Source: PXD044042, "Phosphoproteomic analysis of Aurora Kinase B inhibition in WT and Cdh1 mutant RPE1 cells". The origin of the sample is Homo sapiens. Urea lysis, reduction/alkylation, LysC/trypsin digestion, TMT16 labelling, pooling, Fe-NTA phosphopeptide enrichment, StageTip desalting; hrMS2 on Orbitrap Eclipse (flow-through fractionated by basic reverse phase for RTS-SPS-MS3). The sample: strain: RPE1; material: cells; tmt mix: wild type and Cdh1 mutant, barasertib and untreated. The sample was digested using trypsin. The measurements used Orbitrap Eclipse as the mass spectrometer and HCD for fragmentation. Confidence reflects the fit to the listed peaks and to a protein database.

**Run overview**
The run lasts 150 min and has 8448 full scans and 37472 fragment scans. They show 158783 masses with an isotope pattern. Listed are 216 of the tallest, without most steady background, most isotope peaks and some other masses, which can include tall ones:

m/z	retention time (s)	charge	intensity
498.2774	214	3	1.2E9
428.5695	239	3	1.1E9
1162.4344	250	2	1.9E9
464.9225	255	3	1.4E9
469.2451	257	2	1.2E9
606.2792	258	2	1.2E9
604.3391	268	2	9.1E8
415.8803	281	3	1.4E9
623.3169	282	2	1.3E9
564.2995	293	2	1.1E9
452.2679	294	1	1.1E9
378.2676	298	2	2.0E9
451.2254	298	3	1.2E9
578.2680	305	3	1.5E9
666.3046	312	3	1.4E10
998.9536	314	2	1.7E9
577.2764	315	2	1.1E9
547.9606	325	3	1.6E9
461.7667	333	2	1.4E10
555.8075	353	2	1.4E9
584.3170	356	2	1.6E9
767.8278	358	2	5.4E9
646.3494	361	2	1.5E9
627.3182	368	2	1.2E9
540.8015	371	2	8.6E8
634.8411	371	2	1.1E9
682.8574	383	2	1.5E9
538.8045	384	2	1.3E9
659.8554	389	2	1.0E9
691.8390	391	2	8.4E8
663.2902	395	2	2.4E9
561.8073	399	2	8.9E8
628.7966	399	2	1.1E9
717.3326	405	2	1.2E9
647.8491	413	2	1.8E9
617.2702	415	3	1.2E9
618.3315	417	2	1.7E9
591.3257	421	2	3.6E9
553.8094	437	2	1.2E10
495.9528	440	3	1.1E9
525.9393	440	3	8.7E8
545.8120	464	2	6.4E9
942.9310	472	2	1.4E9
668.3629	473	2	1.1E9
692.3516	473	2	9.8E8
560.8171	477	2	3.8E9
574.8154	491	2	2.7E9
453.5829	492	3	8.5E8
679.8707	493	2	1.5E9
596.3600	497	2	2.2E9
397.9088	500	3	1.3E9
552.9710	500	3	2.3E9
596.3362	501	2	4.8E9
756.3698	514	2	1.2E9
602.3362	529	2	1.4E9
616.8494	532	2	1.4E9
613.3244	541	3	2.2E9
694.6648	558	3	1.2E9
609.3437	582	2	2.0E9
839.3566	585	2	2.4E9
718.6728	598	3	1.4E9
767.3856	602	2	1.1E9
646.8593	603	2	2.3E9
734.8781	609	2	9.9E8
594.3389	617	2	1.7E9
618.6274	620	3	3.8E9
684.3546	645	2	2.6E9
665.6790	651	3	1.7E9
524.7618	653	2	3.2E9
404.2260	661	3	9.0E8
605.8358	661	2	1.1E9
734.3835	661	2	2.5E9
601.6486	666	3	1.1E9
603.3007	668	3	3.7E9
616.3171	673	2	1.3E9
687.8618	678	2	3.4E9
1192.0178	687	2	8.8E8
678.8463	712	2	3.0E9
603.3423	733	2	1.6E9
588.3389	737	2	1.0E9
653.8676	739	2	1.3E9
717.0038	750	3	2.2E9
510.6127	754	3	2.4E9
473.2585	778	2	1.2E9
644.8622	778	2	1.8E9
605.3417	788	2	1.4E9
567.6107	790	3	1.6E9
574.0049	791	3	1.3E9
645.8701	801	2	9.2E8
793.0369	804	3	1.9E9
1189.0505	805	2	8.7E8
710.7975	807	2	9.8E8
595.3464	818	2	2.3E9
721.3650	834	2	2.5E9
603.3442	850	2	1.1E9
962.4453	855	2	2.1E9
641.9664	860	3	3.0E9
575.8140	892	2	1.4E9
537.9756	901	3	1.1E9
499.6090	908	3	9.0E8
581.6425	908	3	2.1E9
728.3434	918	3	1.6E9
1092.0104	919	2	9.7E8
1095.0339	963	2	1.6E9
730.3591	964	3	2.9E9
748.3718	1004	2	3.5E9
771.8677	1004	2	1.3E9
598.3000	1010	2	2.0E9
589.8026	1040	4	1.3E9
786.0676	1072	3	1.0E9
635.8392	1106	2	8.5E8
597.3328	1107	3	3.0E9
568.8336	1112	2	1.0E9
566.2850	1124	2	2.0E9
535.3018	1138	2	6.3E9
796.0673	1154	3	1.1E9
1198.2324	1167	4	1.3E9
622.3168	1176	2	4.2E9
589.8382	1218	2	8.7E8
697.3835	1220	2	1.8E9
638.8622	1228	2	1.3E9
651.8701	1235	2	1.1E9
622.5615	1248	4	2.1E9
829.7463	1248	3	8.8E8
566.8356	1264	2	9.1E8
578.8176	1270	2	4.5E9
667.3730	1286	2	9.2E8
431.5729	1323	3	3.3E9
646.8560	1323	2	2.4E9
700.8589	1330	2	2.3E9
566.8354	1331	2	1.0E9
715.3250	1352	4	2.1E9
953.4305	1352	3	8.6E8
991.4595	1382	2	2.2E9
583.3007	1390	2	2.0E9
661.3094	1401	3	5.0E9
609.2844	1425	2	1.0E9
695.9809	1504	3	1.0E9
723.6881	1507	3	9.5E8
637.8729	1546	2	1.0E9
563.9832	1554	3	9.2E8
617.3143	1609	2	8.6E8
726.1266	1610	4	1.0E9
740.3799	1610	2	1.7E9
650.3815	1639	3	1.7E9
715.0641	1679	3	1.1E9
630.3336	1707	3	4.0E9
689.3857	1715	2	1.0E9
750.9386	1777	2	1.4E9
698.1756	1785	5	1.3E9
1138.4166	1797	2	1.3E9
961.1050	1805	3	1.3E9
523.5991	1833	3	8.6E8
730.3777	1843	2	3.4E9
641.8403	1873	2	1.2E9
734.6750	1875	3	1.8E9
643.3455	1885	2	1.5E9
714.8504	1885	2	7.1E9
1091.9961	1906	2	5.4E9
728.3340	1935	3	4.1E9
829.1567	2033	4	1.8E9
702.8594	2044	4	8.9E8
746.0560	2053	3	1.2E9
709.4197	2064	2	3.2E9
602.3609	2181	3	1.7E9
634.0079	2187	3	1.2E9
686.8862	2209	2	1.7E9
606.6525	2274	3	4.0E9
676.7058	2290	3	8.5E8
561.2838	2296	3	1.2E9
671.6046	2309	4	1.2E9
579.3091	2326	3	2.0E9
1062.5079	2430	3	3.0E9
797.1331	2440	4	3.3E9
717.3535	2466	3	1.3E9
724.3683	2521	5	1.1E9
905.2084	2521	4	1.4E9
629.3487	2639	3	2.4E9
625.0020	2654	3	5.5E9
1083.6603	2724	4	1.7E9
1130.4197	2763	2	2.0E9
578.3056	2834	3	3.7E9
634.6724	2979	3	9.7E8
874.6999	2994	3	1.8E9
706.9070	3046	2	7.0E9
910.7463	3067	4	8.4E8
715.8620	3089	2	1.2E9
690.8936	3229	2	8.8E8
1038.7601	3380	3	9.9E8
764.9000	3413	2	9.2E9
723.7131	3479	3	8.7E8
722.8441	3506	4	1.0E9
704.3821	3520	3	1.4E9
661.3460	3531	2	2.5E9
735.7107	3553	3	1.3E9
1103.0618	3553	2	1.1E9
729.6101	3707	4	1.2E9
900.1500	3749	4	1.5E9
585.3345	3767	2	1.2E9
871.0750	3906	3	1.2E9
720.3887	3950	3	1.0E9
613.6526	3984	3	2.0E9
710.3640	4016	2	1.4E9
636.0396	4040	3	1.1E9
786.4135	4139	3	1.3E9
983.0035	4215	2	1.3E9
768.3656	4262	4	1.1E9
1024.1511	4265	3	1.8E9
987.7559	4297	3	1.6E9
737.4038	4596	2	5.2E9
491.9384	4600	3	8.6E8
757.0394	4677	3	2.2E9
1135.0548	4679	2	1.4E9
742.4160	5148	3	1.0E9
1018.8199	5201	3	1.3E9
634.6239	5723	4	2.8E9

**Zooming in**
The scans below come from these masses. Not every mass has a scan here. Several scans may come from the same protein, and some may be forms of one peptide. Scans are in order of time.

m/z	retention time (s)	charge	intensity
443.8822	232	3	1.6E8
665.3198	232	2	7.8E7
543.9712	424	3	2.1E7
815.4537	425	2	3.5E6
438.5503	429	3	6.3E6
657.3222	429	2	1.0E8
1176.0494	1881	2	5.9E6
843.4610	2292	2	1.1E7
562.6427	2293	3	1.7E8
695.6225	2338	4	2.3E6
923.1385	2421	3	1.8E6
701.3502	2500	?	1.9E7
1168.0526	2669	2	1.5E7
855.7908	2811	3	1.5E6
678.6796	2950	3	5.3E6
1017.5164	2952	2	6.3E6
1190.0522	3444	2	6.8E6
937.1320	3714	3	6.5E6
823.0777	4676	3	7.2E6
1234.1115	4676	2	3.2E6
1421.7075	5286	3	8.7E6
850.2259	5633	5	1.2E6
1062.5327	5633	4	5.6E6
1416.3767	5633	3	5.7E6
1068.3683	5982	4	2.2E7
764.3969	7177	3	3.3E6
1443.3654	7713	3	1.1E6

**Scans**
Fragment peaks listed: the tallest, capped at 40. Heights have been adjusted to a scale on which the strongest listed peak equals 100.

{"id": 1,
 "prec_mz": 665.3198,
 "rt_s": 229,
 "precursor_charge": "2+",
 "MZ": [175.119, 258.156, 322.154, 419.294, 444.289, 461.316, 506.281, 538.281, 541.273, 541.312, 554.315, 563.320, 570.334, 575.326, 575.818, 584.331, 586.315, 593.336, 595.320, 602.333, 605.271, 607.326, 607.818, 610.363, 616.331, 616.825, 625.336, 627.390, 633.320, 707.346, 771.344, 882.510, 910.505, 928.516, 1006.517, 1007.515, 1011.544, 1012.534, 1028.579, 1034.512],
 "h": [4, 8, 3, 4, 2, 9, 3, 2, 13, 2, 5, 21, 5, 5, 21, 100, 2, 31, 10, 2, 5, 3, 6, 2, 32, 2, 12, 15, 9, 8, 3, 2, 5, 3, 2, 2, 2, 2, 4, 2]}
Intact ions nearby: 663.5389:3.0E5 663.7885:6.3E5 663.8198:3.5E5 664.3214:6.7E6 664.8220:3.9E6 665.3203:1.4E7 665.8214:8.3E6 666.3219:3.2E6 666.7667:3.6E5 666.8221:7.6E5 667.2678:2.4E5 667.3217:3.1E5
Fragment ions: 175.119 -> y1+ +R, 322.154 -> y2+ +M(ox), 605.271 -> y5+ +PGE, 461.316 -> b1+ +(tmtpro)-R, 258.156 -> y2-CH4SO+, 541.273 -> y5-CH4SO+, 771.344 -> y7-H3PO4+, 627.390 -> b3-H3PO4+, 707.346 -> b3-H2O+, 910.505 -> b6-H3PO4+, 616.331 -> precursor-H3PO4++, 633.320 -> precursor-CH4SO++
Peptide call: (tmtpro)-RPS(ph)PGEM(ox)R 0.99
Source protein: Phostensin (PPP1R18, Q6NYC8)

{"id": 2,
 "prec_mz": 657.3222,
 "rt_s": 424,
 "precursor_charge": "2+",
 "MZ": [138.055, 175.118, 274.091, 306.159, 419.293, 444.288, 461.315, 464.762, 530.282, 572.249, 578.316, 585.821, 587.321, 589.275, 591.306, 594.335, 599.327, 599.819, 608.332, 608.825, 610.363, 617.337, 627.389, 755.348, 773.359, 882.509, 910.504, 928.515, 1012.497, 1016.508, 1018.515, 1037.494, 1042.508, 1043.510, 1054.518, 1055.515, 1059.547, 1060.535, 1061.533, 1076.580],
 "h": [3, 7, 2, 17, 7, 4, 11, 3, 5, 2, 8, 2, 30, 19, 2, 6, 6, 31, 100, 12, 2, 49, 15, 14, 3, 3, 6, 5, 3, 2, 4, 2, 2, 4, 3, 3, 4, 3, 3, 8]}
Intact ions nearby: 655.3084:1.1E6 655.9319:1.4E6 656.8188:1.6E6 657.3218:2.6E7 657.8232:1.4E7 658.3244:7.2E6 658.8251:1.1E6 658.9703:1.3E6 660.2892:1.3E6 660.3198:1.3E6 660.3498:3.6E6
Relative to scan 1, this peptide measures about 16.00 Da lighter. Shared peaks include scan 1's b1+ and y1+. Moved by the same mass: that scan's y2+ to 306.159, y5+ to 589.275.
Fragment ions: 175.118 -> y1+ +R, 306.159 -> y2+ +M, 589.275 -> y5+ +PGE, 461.315 -> b1+ +(tmtpro)-R, 572.249 -> y5-NH3+, 755.348 -> y7-H3PO4+, 627.389 -> b3-H3PO4+, 910.504 -> b6-H3PO4+, 608.332 -> precursor-H3PO4++
Peptide call: (tmtpro)-RPS(ph)PGEMR 0.99
Source protein: Phostensin (PPP1R18, Q6NYC8)

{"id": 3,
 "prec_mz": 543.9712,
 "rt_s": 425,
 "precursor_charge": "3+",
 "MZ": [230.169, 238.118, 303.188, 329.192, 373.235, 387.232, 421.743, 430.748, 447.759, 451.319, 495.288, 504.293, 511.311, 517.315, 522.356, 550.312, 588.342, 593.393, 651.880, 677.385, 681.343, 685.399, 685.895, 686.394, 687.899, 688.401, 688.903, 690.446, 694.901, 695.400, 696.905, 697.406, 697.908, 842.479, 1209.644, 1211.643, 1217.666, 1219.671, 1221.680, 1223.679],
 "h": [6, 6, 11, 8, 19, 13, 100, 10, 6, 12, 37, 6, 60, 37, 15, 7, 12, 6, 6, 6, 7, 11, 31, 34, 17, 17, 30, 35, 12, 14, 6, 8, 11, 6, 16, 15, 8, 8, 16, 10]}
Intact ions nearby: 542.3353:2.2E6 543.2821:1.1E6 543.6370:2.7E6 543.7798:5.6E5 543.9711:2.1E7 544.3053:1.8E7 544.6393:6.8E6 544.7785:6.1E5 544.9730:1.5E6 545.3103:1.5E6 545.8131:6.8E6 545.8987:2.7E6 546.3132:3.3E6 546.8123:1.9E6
Fragment ions: 451.319 -> y1+ +K(tmtpro), 522.356 -> y2+ +A, 593.393 -> y3+ +A, 690.446 -> y4+ +P, 303.188 -> b3++ +(tmtpro)-GSR, 387.232 -> b5++ +PA, 588.342 -> b3-NH3+, 685.399 -> b4-NH3+, 842.479 -> b6-H3PO4+, 421.743 -> b6-H3PO4++, 511.311 -> precursor-H3PO4+++
Peptide call: (tmtpro)-GSRPAS(ph)PAAK(tmtpro) 0.99
Source protein: KAT8 regulatory NSL complex subunit 3 (KANSL3, Q9P2N6)

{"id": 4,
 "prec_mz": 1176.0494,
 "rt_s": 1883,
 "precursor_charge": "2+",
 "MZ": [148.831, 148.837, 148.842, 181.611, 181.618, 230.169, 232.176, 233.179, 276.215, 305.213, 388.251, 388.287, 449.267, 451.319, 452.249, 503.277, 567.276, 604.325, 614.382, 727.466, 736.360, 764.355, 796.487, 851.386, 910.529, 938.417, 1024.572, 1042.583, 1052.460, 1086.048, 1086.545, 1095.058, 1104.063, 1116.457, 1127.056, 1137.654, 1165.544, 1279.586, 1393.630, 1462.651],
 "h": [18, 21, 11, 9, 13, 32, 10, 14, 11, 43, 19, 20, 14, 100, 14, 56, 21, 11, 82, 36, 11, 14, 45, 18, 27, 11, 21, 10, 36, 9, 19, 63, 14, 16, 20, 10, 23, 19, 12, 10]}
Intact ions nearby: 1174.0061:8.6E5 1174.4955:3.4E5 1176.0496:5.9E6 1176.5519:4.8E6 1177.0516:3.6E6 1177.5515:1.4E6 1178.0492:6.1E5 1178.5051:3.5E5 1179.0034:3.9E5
Fragment ions: 451.319 -> y1+ +K(tmtpro), 614.382 -> y2+ +Y, 727.466 -> y3+ +I, 452.249 -> b1+ +(tmtpro)-M(ox), 567.276 -> b2+ +D, 1116.457 -> b7+, 796.487 -> y4-H3PO4+, 910.529 -> y5-H3PO4+, 1024.572 -> y6-H3PO4+, 1137.654 -> y7-H3PO4+, 503.277 -> b2-CH4SO+, 604.325 -> b3-CH4SO+, 764.355 -> b4-CH4SO+, 851.386 -> b5-CH4SO+, 938.417 -> b6-CH4SO+, 1052.460 -> b7-CH4SO+, 1165.544 -> b8-CH4SO+, 1279.586 -> b9-CH4SO+, 1393.630 -> b10-CH4SO+, 1127.056 -> precursor-H3PO4++, 305.213 -> whole tag
Peptide call: (tmtpro)-M(ox)DTC(cam)SSNLNNS(ph)IYK(tmtpro) 0.99
Source protein: Proteinase-activated receptor 1 (F2R, P25116)

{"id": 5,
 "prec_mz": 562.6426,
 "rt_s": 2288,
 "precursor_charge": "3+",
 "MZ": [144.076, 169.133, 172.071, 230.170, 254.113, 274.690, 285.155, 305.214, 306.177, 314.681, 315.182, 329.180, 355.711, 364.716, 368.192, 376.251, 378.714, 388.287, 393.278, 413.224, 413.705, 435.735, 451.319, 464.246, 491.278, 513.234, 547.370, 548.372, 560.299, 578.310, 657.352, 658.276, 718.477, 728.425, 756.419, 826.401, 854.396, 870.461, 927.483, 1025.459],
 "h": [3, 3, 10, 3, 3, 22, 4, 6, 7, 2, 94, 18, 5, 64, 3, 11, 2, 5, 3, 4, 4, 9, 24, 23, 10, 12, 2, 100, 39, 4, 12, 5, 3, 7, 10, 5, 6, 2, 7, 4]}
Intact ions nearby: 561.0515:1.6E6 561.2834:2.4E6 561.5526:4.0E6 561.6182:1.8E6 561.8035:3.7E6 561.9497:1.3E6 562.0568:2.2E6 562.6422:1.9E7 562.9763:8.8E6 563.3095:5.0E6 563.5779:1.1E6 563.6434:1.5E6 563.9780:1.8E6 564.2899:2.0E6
Fragment ions: 451.319 -> y1+ +K(tmtpro), 548.372 -> y2+ +P, 274.690 -> y2++, 718.477 -> y4+ +GL, 376.251 -> b1+ +(tmtpro)-A, 491.278 -> b2+ +D, 658.276 -> b3+ +S(ph), 854.396 -> b5+ +PV, 1025.459 -> b7+ +NG, 560.299 -> b3-H3PO4+, 657.352 -> b4-H3PO4+, 756.419 -> b5-H3PO4+, 870.461 -> b6-H3PO4+, 927.483 -> b7-H3PO4+, 826.401 -> a5+, 144.076 -> NG-CO internal, 172.071 -> NG internal, 285.155 -> NGL internal, 368.192 -> PVNG internal, 305.214 -> whole tag
Peptide call: (tmtpro)-ADS(ph)PVNGLPK(tmtpro) 0.99
Source protein: Cyclin-L2 (CCNL2, Q96S94)

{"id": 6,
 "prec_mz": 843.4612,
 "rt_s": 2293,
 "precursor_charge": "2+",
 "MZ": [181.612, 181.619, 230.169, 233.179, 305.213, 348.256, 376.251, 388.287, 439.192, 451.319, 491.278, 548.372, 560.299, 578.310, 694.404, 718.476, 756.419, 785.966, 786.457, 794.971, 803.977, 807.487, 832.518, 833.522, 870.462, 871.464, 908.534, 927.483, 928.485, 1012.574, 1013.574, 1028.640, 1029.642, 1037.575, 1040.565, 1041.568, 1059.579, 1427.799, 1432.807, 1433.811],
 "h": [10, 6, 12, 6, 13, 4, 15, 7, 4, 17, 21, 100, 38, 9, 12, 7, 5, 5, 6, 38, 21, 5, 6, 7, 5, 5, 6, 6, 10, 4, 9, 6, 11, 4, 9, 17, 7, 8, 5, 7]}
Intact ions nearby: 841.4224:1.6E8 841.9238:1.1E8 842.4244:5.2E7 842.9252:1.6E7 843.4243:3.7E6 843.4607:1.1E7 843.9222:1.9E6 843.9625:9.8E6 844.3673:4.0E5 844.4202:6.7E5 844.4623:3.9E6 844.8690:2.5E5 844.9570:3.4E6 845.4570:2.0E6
The same neutral mass as scan 5, in a different charge state and at about the same time. Recurring here: that scan's b1+, b2+, y1+, y2+ and y4+.
Fragment ions: 451.319 -> y1+ +K(tmtpro), 548.372 -> y2+ +P, 718.476 -> y4+ +GL, 832.518 -> y5+ +N, 1028.640 -> y7+ +PV, 376.251 -> b1+ +(tmtpro)-A, 491.278 -> b2+ +D, 560.299 -> b3-H3PO4+, 756.419 -> b5-H3PO4+, 870.462 -> b6-H3PO4+, 927.483 -> b7-H3PO4+, 1040.565 -> b8-H3PO4+, 348.256 -> a1+, 305.213 -> whole tag, 833.522 -> y5+ M+1, 871.464 -> b6-H3PO4+ M+1
Peptide call: (tmtpro)-ADS(ph)PVNGLPK(tmtpro) 0.99
Source protein: Cyclin-L2 (CCNL2, Q96S94)

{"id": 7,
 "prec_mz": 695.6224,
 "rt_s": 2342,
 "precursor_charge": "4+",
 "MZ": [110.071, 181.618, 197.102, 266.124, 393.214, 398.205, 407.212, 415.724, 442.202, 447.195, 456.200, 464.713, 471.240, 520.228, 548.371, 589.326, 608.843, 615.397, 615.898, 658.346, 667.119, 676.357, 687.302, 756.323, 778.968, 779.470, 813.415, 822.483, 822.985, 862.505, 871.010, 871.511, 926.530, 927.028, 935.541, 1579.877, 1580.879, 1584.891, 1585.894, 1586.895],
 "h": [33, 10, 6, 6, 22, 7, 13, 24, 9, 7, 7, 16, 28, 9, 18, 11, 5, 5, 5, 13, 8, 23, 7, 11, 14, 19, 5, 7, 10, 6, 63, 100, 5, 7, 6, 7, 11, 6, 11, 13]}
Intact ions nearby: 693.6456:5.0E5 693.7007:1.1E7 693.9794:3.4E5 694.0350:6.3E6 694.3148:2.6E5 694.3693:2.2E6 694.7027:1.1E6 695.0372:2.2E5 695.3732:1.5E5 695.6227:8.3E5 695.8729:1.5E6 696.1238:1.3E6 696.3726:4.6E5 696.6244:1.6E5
Fragment ions: 548.371 -> y2+ +PK(tmtpro), 615.397 -> y8++, 778.968 -> y11++ +PTE, 822.483 -> y12++ +S, 871.010 -> y13++ +P, 687.302 -> b4+, 456.200 -> b6++ +SH, 520.228 -> b7++ +Q, 862.505 -> y13-NH3++, 926.530 -> y14-NH3++, 589.326 -> b4-H3PO4+, 676.357 -> b5-H3PO4+, 756.323 -> b5-H2O+, 813.415 -> b6-H3PO4+, 407.212 -> b6-H3PO4++, 447.195 -> b6-H2O++, 471.240 -> b7-H3PO4++, 266.124 -> HQ internal, 110.071 -> H immonium, 615.898 -> y8++ M+1, 779.470 -> y11++ M+1, 822.985 -> y12++ M+1, 871.511 -> y13++ M+1, 927.028 -> y14-NH3++ M+1
Peptide call: (tmtpro)-S(ph)SGASHQPSPTELRPTLTPK(tmtpro) 0.50; alternatively (tmtpro)-SS(ph)GASHQPSPTELRPTLTPK(tmtpro) 0.35
Positional isomers that this scan does not fully resolve.
Source protein: TBC1 domain family member 16 (TBC1D16, Q8TBP0)

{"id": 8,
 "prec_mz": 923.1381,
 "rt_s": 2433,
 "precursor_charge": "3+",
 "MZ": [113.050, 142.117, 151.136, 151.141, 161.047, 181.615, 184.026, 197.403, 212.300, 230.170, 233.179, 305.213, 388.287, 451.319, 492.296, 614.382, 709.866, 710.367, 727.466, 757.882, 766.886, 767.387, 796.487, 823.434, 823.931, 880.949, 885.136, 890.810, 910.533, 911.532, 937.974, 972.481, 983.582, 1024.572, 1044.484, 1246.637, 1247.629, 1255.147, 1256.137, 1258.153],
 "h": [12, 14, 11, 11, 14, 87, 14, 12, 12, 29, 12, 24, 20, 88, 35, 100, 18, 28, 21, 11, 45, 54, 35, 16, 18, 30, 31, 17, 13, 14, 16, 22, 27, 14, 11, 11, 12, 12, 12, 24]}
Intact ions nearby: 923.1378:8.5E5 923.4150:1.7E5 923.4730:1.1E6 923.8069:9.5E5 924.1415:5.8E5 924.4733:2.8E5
Compared with scan 4, this peptide measures about 416.31 Da heavier. The peaks in common include that scan's y1+, y2+ and y3+. Shifted by that mass: scan 4's b2+ to 983.582 (b3+ here).
Fragment ions: 451.319 -> y1+ +K(tmtpro), 614.382 -> y2+ +Y, 727.466 -> y3+ +I, 983.582 -> b3+ +(tmtpro)-K(tmtpro)MD, 492.296 -> b3++, 709.866 -> b7++, 766.886 -> b8++ +N, 823.434 -> b9++ +L, 796.487 -> y4-H3PO4+, 910.533 -> y5-H3PO4+, 1024.572 -> y6-H3PO4+, 757.882 -> b8-H2O++, 305.213 -> whole tag, 710.367 -> b7++ M+1, 767.387 -> b8++ M+1, 823.931 -> b9++ M+1, 911.532 -> y5-H3PO4+ M+1
Peptide call: (tmtpro)-K(tmtpro)MDTC(cam)SSNLNNS(ph)IYK(tmtpro) 0.99
Source protein: Proteinase-activated receptor 1 (F2R, P25116)

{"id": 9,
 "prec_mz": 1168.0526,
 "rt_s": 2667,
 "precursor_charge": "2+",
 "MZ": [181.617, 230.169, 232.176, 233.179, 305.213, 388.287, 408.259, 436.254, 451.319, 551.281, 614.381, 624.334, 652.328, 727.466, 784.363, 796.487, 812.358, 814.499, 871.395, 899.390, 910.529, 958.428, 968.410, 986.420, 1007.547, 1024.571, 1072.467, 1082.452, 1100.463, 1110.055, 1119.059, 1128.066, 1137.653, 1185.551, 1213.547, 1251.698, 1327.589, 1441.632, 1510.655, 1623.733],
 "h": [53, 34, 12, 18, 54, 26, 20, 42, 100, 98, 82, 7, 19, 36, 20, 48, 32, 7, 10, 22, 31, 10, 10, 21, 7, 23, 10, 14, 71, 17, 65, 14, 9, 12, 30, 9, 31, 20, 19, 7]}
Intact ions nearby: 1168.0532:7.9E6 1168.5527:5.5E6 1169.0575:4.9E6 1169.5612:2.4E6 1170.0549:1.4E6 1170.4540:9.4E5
Compared with scan 4, this peptide measures about 15.99 Da lighter. Recurring here: scan 4's y1+, y2+ and y3+. Shifted by that mass: scan 4's b1+ to 436.254, b2+ to 551.281, b7+ to 1100.463.
Fragment ions: 451.319 -> y1+ +K(tmtpro), 614.381 -> y2+ +Y, 727.466 -> y3+ +I, 436.254 -> b1+ +(tmtpro)-M, 551.281 -> b2+ +D, 652.328 -> b3+ +T, 812.358 -> b4+ +C(cam), 899.390 -> b5+ +S, 986.420 -> b6+ +S, 1100.463 -> b7+ +N, 1213.547 -> b8+ +L, 1327.589 -> b9+ +N, 1441.632 -> b10+ +N, 796.487 -> y4-H3PO4+, 910.529 -> y5-H3PO4+, 1024.571 -> y6-H3PO4+, 1137.653 -> y7-H3PO4+, 1251.698 -> y8-H3PO4+, 968.410 -> b6-H2O+, 1082.452 -> b7-H2O+, 1510.655 -> b11-H3PO4+, 1623.733 -> b12-H3PO4+, 408.259 -> a1+, 624.334 -> a3+, 784.363 -> a4+, 871.395 -> a5+, 958.428 -> a6+, 1072.467 -> a7+, 1185.551 -> a8+, 1119.059 -> precursor-H3PO4++, 305.213 -> whole tag
Peptide call: (tmtpro)-MDTC(cam)SSNLNNS(ph)IYK(tmtpro) 0.99
Source protein: Proteinase-activated receptor 1 (F2R, P25116)

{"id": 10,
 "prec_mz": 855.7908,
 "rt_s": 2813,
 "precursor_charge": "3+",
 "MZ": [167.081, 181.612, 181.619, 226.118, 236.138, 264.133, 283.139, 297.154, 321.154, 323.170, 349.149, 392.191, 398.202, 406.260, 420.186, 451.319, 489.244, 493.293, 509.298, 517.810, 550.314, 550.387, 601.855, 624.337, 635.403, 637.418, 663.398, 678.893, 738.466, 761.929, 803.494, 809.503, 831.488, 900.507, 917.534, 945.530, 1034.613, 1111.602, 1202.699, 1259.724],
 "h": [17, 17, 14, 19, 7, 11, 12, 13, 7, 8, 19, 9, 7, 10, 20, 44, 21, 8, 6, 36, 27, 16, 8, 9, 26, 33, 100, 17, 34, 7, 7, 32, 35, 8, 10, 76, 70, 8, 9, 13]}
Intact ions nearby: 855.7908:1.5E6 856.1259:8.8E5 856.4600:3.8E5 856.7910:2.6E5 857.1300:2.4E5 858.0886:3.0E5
Fragment ions: 451.319 -> y1+ +K(tmtpro), 550.387 -> y2+ +V, 637.418 -> y3+ +S, 738.466 -> y4+ +T, 809.503 -> y5+ +A, 1034.613 -> y7+ +PQ, 517.810 -> y7++, 1202.699 -> y9+ +PA, 601.855 -> y9++, 1259.724 -> y10+ +G, 678.893 -> y11++ +P, 406.260 -> b1+ +(tmtpro)-T, 493.293 -> b2+ +S, 550.314 -> b3+ +G, 663.398 -> b4+ +L, 831.488 -> b6+ +PA, 945.530 -> b7+ +N, 509.298 -> y7-NH3++, 761.929 -> y13-H3PO4++, 1111.602 -> b9-H3PO4+, 635.403 -> a4+, 803.494 -> a6+, 917.534 -> a7+, 226.118 -> PQ internal, 283.139 -> PAN internal, 297.154 -> APQ internal, 323.170 -> PGPA internal, 398.202 -> PQAT internal
Peptide call: (tmtpro)-TSGLPANPS(ph)PGPAPQATSVK(tmtpro) 0.99
Source protein: KAT8 regulatory NSL complex subunit 3 (KANSL3, Q9P2N6)

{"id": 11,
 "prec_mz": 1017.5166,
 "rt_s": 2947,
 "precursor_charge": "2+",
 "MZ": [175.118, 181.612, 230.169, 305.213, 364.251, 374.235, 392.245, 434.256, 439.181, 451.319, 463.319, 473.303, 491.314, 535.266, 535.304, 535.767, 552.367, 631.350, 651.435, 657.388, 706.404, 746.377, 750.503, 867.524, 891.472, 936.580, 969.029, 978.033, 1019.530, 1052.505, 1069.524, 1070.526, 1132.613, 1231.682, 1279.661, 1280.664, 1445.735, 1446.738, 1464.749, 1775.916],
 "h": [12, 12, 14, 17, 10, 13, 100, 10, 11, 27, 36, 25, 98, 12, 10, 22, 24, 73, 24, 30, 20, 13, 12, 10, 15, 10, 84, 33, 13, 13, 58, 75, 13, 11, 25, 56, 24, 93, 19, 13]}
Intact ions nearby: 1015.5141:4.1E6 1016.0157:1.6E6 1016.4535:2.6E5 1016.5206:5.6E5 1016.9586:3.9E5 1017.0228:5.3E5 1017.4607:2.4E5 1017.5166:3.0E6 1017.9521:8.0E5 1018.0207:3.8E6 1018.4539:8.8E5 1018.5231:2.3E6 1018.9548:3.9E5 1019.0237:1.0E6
Fragment ions: 175.118 -> y1+ +R, 631.350 -> y7+, 746.377 -> y8+ +D, 1069.524 -> y11+ +PPE, 535.266 -> y11++, 1279.661 -> y13+ +PL, 392.245 -> b1+ +(tmtpro)-S, 491.314 -> b2+ +V, 1052.505 -> y11-NH3+, 1445.735 -> y15-H3PO4+, 473.303 -> b2-H2O+, 657.388 -> b4-H3PO4+, 867.524 -> b6-H3PO4+, 364.251 -> a1+, 463.319 -> a2+, 439.181 -> PPED internal, 305.213 -> whole tag, 1070.526 -> y11+ M+1
Peptide call: (tmtpro)-SVPS(ph)PLPPEDAGTGGLR 0.90
Source protein: Phostensin (PPP1R18, Q6NYC8)

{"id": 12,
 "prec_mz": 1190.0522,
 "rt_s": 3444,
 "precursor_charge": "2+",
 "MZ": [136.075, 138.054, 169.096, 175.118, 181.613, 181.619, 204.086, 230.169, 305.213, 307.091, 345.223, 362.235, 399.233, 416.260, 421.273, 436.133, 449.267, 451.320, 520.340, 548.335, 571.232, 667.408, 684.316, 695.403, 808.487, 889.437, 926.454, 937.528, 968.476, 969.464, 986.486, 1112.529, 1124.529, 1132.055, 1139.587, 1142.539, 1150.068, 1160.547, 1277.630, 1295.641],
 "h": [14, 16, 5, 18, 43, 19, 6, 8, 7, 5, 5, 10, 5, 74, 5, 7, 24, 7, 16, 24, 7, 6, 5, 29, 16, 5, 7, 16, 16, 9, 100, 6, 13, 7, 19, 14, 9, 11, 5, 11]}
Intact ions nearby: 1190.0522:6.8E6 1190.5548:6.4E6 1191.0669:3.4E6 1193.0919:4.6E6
Fragment ions: 175.118 -> y1+ +R, 345.223 -> y3+ +GL, 416.260 -> y4+ +A, 889.437 -> y9+, 986.486 -> y10+ +P, 362.235 -> b1+ +(tmtpro)-G, 449.267 -> b2+ +S, 548.335 -> b3+ +V, 695.403 -> b4+ +F, 808.487 -> b5+ +L, 937.528 -> b6+ +E, 1139.587 -> b8+ +SD, 399.233 -> y4-NH3+, 968.476 -> y10-H2O+, 969.464 -> y10-NH3+, 1142.539 -> y12-H3PO4+, 1295.641 -> b10-H3PO4+, 421.273 -> a2+, 520.340 -> a3+, 667.408 -> a4+, 571.232 -> PPSSSD internal, 305.213 -> whole tag
Peptide call: (tmtpro)-GSVFLESDSS(ph)PPSSSDAGLR 0.90; alternatively (tmtpro)-GSVFLESDS(ph)SPPSSSDAGLR 0.10
Positional isomers that this scan does not fully resolve.
Source protein: TBC1 domain family member 16 (TBC1D16, Q8TBP0)

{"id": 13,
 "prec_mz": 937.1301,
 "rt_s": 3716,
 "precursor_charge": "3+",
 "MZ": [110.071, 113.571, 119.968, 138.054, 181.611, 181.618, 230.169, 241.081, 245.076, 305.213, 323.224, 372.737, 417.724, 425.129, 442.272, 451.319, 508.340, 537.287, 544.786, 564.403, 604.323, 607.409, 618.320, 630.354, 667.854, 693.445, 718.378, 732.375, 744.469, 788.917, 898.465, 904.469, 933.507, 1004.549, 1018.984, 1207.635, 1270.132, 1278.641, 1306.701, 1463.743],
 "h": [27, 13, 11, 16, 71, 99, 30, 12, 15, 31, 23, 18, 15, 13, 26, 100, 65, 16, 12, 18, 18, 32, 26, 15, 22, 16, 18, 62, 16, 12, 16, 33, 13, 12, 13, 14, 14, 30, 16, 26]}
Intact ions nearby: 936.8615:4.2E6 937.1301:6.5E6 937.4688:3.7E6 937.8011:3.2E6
Fragment ions: 451.319 -> y1+ +K(tmtpro), 508.340 -> y2+ +G, 607.409 -> y3+ +V, 744.469 -> y4+ +H, 372.737 -> y4++, 442.272 -> b1+ +(tmtpro)-H, 417.724 -> b5++, 933.507 -> b6+ +V, 1004.549 -> b7+ +A, 537.287 -> b8-H3PO4++, 110.071 -> H immonium, 305.213 -> whole tag
Peptide call: (tmtpro)-HTFSGVAS(ph)VESSSGEAFHVGK(tmtpro) with an M+1 precursor 0.85; alternatively anything else 0.15
Source protein: Alpha-2-HS-glycoprotein (AHSG, P12763, Bos taurus), a common contaminant

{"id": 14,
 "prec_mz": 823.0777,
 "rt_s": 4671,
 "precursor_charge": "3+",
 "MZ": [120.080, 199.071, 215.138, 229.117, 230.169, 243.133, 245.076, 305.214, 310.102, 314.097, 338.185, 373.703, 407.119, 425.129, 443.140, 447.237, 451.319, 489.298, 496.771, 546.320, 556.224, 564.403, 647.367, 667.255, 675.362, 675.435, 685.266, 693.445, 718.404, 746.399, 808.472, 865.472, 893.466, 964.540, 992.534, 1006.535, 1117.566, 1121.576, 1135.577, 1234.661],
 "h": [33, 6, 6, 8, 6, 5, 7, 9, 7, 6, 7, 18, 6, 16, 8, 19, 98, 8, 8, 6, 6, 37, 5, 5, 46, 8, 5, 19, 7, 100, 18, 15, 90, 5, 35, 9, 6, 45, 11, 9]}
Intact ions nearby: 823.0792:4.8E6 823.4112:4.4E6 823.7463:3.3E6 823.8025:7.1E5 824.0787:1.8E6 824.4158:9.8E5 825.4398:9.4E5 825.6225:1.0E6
Fragment ions: 451.319 -> y1+ +K(tmtpro), 808.472 -> y4+ +EEV, 489.298 -> b2+ +(tmtpro)-PS, 546.320 -> b3+ +G, 675.362 -> b4+ +E, 746.399 -> b5+ +A, 893.466 -> b6+ +F, 992.534 -> b7+ +V, 1121.576 -> b8+ +E, 1234.661 -> b9+ +L, 1006.535 -> y6-H3PO4+, 1135.577 -> y7-H3PO4+, 647.367 -> a4+, 718.404 -> a5+, 865.472 -> a6+, 964.540 -> a7+, 215.138 -> EL-CO internal, 229.117 -> VE internal, 243.133 -> EL internal, 120.080 -> F immonium, 305.214 -> whole tag
Peptide call: (tmtpro)-PSGEAFVELES(ph)EEEVK(tmtpro) 0.99
Source protein: Heterogeneous nuclear ribonucleoprotein H2 (HNRNPH2, P55795)

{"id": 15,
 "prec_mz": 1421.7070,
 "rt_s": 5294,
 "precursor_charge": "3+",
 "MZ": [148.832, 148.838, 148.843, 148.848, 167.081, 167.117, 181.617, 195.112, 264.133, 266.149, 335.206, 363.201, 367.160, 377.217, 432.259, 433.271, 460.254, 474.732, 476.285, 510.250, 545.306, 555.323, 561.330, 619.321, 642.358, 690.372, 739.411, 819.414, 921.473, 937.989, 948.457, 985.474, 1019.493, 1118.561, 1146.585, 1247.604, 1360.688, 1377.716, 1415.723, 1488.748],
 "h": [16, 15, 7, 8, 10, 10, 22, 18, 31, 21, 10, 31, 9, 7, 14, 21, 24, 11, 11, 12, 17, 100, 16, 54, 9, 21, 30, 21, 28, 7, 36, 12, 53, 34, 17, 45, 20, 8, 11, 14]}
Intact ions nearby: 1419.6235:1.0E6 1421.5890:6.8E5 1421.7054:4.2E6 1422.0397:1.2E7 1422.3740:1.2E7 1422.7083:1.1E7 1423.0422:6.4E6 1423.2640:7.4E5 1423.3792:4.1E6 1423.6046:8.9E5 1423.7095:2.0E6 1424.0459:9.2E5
Fragment ions: 619.321 -> y5+, 985.474 -> y9+, 433.271 -> b1+ +(tmtpro)-Q, 561.330 -> b2+ +Q, 690.372 -> b3+ +E, 819.414 -> b4+ +E, 948.457 -> b5+ +E, 1019.493 -> b6+ +A, 1118.561 -> b7+ +V, 1247.604 -> b8+ +E, 1360.688 -> b9+ +L, 1488.748 -> b10+ +Q, 555.323 -> y5-CH4SO+, 921.473 -> y9-CH4SO+, 1146.585 -> y11-CH4SO+, 1415.723 -> y14-CH4SO+, 167.117 -> PP-CO internal, 195.112 -> PP internal, 266.149 -> PPA internal, 363.201 -> PPPA internal, 367.160 -> PPGD internal, 460.254 -> PPPPA internal, 476.285 -> PPAPL internal
Peptide call: (tmtpro)-QQEEEAVELQPPPPAPLS(ph)PPPPAPTAPQPPGDPLM(ox)SR 0.80; alternatively (tmtpro)-QQEEEAVELQPPPPAPLSPPPPAPT(ph)APQPPGDPLM(ox)SR 0.10
Positional isomers that this scan does not fully resolve.
Source protein: Phostensin (PPP1R18, Q6NYC8)

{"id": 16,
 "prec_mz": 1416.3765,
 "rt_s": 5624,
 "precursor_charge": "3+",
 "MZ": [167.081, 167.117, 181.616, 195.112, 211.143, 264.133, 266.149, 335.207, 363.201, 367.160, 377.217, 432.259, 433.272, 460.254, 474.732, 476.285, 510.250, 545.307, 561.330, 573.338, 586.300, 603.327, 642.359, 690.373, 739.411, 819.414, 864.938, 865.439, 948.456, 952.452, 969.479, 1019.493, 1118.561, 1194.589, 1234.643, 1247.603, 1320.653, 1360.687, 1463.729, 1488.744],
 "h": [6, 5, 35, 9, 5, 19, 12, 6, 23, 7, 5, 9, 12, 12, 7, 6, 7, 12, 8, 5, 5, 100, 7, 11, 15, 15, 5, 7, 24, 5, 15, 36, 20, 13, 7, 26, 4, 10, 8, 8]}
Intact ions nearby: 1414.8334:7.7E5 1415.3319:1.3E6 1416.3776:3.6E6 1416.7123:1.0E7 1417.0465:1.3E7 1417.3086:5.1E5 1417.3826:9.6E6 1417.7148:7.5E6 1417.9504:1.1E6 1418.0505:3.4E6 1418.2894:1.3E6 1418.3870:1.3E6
Fragment ions: 603.327 -> y5+, 969.479 -> y9+, 1194.589 -> y11+ +PQ, 1463.729 -> y14+ +PTA, 864.938 -> y17++ +PPA, 433.272 -> b1+ +(tmtpro)-Q, 561.330 -> b2+ +Q, 690.373 -> b3+ +E, 819.414 -> b4+ +E, 948.456 -> b5+ +E, 1019.493 -> b6+ +A, 1118.561 -> b7+ +V, 1247.603 -> b8+ +E, 1360.687 -> b9+ +L, 1488.744 -> b10+ +Q, 586.300 -> y5-NH3+, 952.452 -> y9-NH3+, 167.117 -> PP-CO internal, 195.112 -> PP internal, 211.143 -> PL internal, 266.149 -> PPA internal, 363.201 -> PPPA internal, 367.160 -> PPGD internal, 460.254 -> PPPPA internal, 476.285 -> PPAPL internal, 573.338 -> PPPAPL internal, 865.439 -> y17++ M+1
Peptide call: (tmtpro)-QQEEEAVELQPPPPAPLS(ph)PPPPAPTAPQPPGDPLMSR 0.90
Source protein: Phostensin (PPP1R18, Q6NYC8)

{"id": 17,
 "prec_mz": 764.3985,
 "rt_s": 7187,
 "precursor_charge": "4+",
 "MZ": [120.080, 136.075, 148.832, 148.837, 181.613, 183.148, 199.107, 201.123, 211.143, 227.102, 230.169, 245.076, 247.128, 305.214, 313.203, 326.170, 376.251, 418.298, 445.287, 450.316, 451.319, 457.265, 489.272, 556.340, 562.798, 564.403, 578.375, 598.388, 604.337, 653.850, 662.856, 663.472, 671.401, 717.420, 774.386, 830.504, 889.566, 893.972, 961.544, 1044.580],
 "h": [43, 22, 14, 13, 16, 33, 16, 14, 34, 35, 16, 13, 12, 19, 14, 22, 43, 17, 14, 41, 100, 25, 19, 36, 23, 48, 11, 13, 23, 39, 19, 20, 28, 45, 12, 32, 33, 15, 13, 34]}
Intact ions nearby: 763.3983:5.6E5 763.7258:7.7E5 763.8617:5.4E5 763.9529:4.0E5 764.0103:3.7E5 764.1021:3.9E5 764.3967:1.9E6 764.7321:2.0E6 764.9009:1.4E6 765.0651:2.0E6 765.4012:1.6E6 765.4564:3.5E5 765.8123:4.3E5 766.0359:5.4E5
Fragment ions: 451.319 -> y1+ +K(tmtpro), 564.403 -> y2+ +L, 663.472 -> y3+ +V, 889.566 -> y5+ +PE, 445.287 -> y5++, 376.251 -> b1+ +(tmtpro)-A, 604.337 -> b4+ +GNG, 717.420 -> b5+ +L, 830.504 -> b6+ +L, 961.544 -> b7+ +M, 1044.580 -> b8-H3PO4+, 199.107 -> PE-CO internal, 227.102 -> PE internal, 326.170 -> PEV internal, 120.080 -> F immonium, 136.075 -> Y immonium, 305.214 -> whole tag
Peptide call: (tmtpro)-AGNGLLMT(ph)PC(cam)YTANFVAPEVLK(tmtpro) 0.70; alternatively (tmtpro)-AGNGLLMTPC(cam)Y(ph)TANFVAPEVLK(tmtpro) 0.10; alternatively (tmtpro)-AGNGLLMTPC(cam)YT(ph)ANFVAPEVLK(tmtpro) 0.05
Positional isomers that this scan does not fully resolve.
Source protein: Ribosomal protein S6 kinase alpha-2 (RPS6KA2, Q15349)

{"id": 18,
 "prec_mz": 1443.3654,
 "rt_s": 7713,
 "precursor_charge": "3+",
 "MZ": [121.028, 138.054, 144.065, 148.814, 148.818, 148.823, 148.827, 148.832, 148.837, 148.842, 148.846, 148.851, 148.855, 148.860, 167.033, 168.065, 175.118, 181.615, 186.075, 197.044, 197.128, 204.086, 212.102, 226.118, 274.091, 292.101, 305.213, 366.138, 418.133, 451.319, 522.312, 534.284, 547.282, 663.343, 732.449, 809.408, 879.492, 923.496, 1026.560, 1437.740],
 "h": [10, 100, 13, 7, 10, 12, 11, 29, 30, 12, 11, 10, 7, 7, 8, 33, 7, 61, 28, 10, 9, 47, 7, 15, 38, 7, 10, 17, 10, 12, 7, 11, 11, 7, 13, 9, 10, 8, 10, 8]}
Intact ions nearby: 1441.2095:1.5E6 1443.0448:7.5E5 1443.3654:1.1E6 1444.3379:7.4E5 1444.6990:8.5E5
Fragment ions: none made
Peptide call: unidentified

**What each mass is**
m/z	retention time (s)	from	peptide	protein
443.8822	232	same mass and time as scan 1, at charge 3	(tmtpro)-RPS(ph)PGEM(ox)R	PPP1R18
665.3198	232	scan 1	(tmtpro)-RPS(ph)PGEM(ox)R	PPP1R18
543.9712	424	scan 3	(tmtpro)-GSRPAS(ph)PAAK(tmtpro)	KANSL3
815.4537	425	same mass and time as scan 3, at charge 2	(tmtpro)-GSRPAS(ph)PAAK(tmtpro)	KANSL3
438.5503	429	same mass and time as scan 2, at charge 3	(tmtpro)-RPS(ph)PGEMR	PPP1R18
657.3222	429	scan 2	(tmtpro)-RPS(ph)PGEMR	PPP1R18
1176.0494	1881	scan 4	(tmtpro)-M(ox)DTC(cam)SSNLNNS(ph)IYK(tmtpro)	F2R
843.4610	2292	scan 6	(tmtpro)-ADS(ph)PVNGLPK(tmtpro)	CCNL2
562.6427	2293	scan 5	(tmtpro)-ADS(ph)PVNGLPK(tmtpro)	CCNL2
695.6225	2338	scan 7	(tmtpro)-S(ph)SGASHQPSPTELRPTLTPK(tmtpro) (site uncertain)	TBC1D16
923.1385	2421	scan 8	(tmtpro)-K(tmtpro)MDTC(cam)SSNLNNS(ph)IYK(tmtpro)	F2R
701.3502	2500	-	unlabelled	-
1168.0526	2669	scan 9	(tmtpro)-MDTC(cam)SSNLNNS(ph)IYK(tmtpro)	F2R
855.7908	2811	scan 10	(tmtpro)-TSGLPANPS(ph)PGPAPQATSVK(tmtpro)	KANSL3
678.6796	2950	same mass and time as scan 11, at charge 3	(tmtpro)-SVPS(ph)PLPPEDAGTGGLR	PPP1R18
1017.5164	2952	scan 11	(tmtpro)-SVPS(ph)PLPPEDAGTGGLR	PPP1R18
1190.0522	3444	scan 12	(tmtpro)-GSVFLESDSS(ph)PPSSSDAGLR (site uncertain)	TBC1D16
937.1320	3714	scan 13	(tmtpro)-HTFSGVAS(ph)VESSSGEAFHVGK(tmtpro) with an M+1 precursor	AHSG of Bos taurus, a contaminant
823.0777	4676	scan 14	(tmtpro)-PSGEAFVELES(ph)EEEVK(tmtpro)	HNRNPH2
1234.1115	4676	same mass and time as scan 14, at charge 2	(tmtpro)-PSGEAFVELES(ph)EEEVK(tmtpro)	HNRNPH2
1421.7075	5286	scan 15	(tmtpro)-QQEEEAVELQPPPPAPLS(ph)PPPPAPTAPQPPGDPLM(ox)SR (site uncertain)	PPP1R18
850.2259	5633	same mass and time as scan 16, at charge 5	(tmtpro)-QQEEEAVELQPPPPAPLS(ph)PPPPAPTAPQPPGDPLMSR	PPP1R18
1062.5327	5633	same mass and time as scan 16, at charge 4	(tmtpro)-QQEEEAVELQPPPPAPLS(ph)PPPPAPTAPQPPGDPLMSR	PPP1R18
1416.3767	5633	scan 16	(tmtpro)-QQEEEAVELQPPPPAPLS(ph)PPPPAPTAPQPPGDPLMSR	PPP1R18
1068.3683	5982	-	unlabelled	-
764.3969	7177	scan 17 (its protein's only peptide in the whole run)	(tmtpro)-AGNGLLMT(ph)PC(cam)YTANFVAPEVLK(tmtpro) (site uncertain)	RPS6KA2 (rests on one peptide)
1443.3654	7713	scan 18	unlabelled	-

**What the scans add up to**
- Scans 1, 2, 11, 15 and 16: 3 peptides of Phostensin (PPP1R18, Q6NYC8). These scans cover residues 123-130 and 398-451 of its 613 residues.
- Scans 3 and 10: 2 peptides of KAT8 regulatory NSL complex subunit 3 (KANSL3, Q9P2N6). These scans cover residues 510-519 and 765-784 of its 904 residues.
- Scans 4, 8 and 9: 2 peptides of Proteinase-activated receptor 1 (F2R, P25116). These scans cover residues 407-421 of its 425 residues.
- Scans 7 and 12: 2 peptides of TBC1 domain family member 16 (TBC1D16, Q8TBP0). These scans cover residues 118-137 and 251-270 of its 767 residues.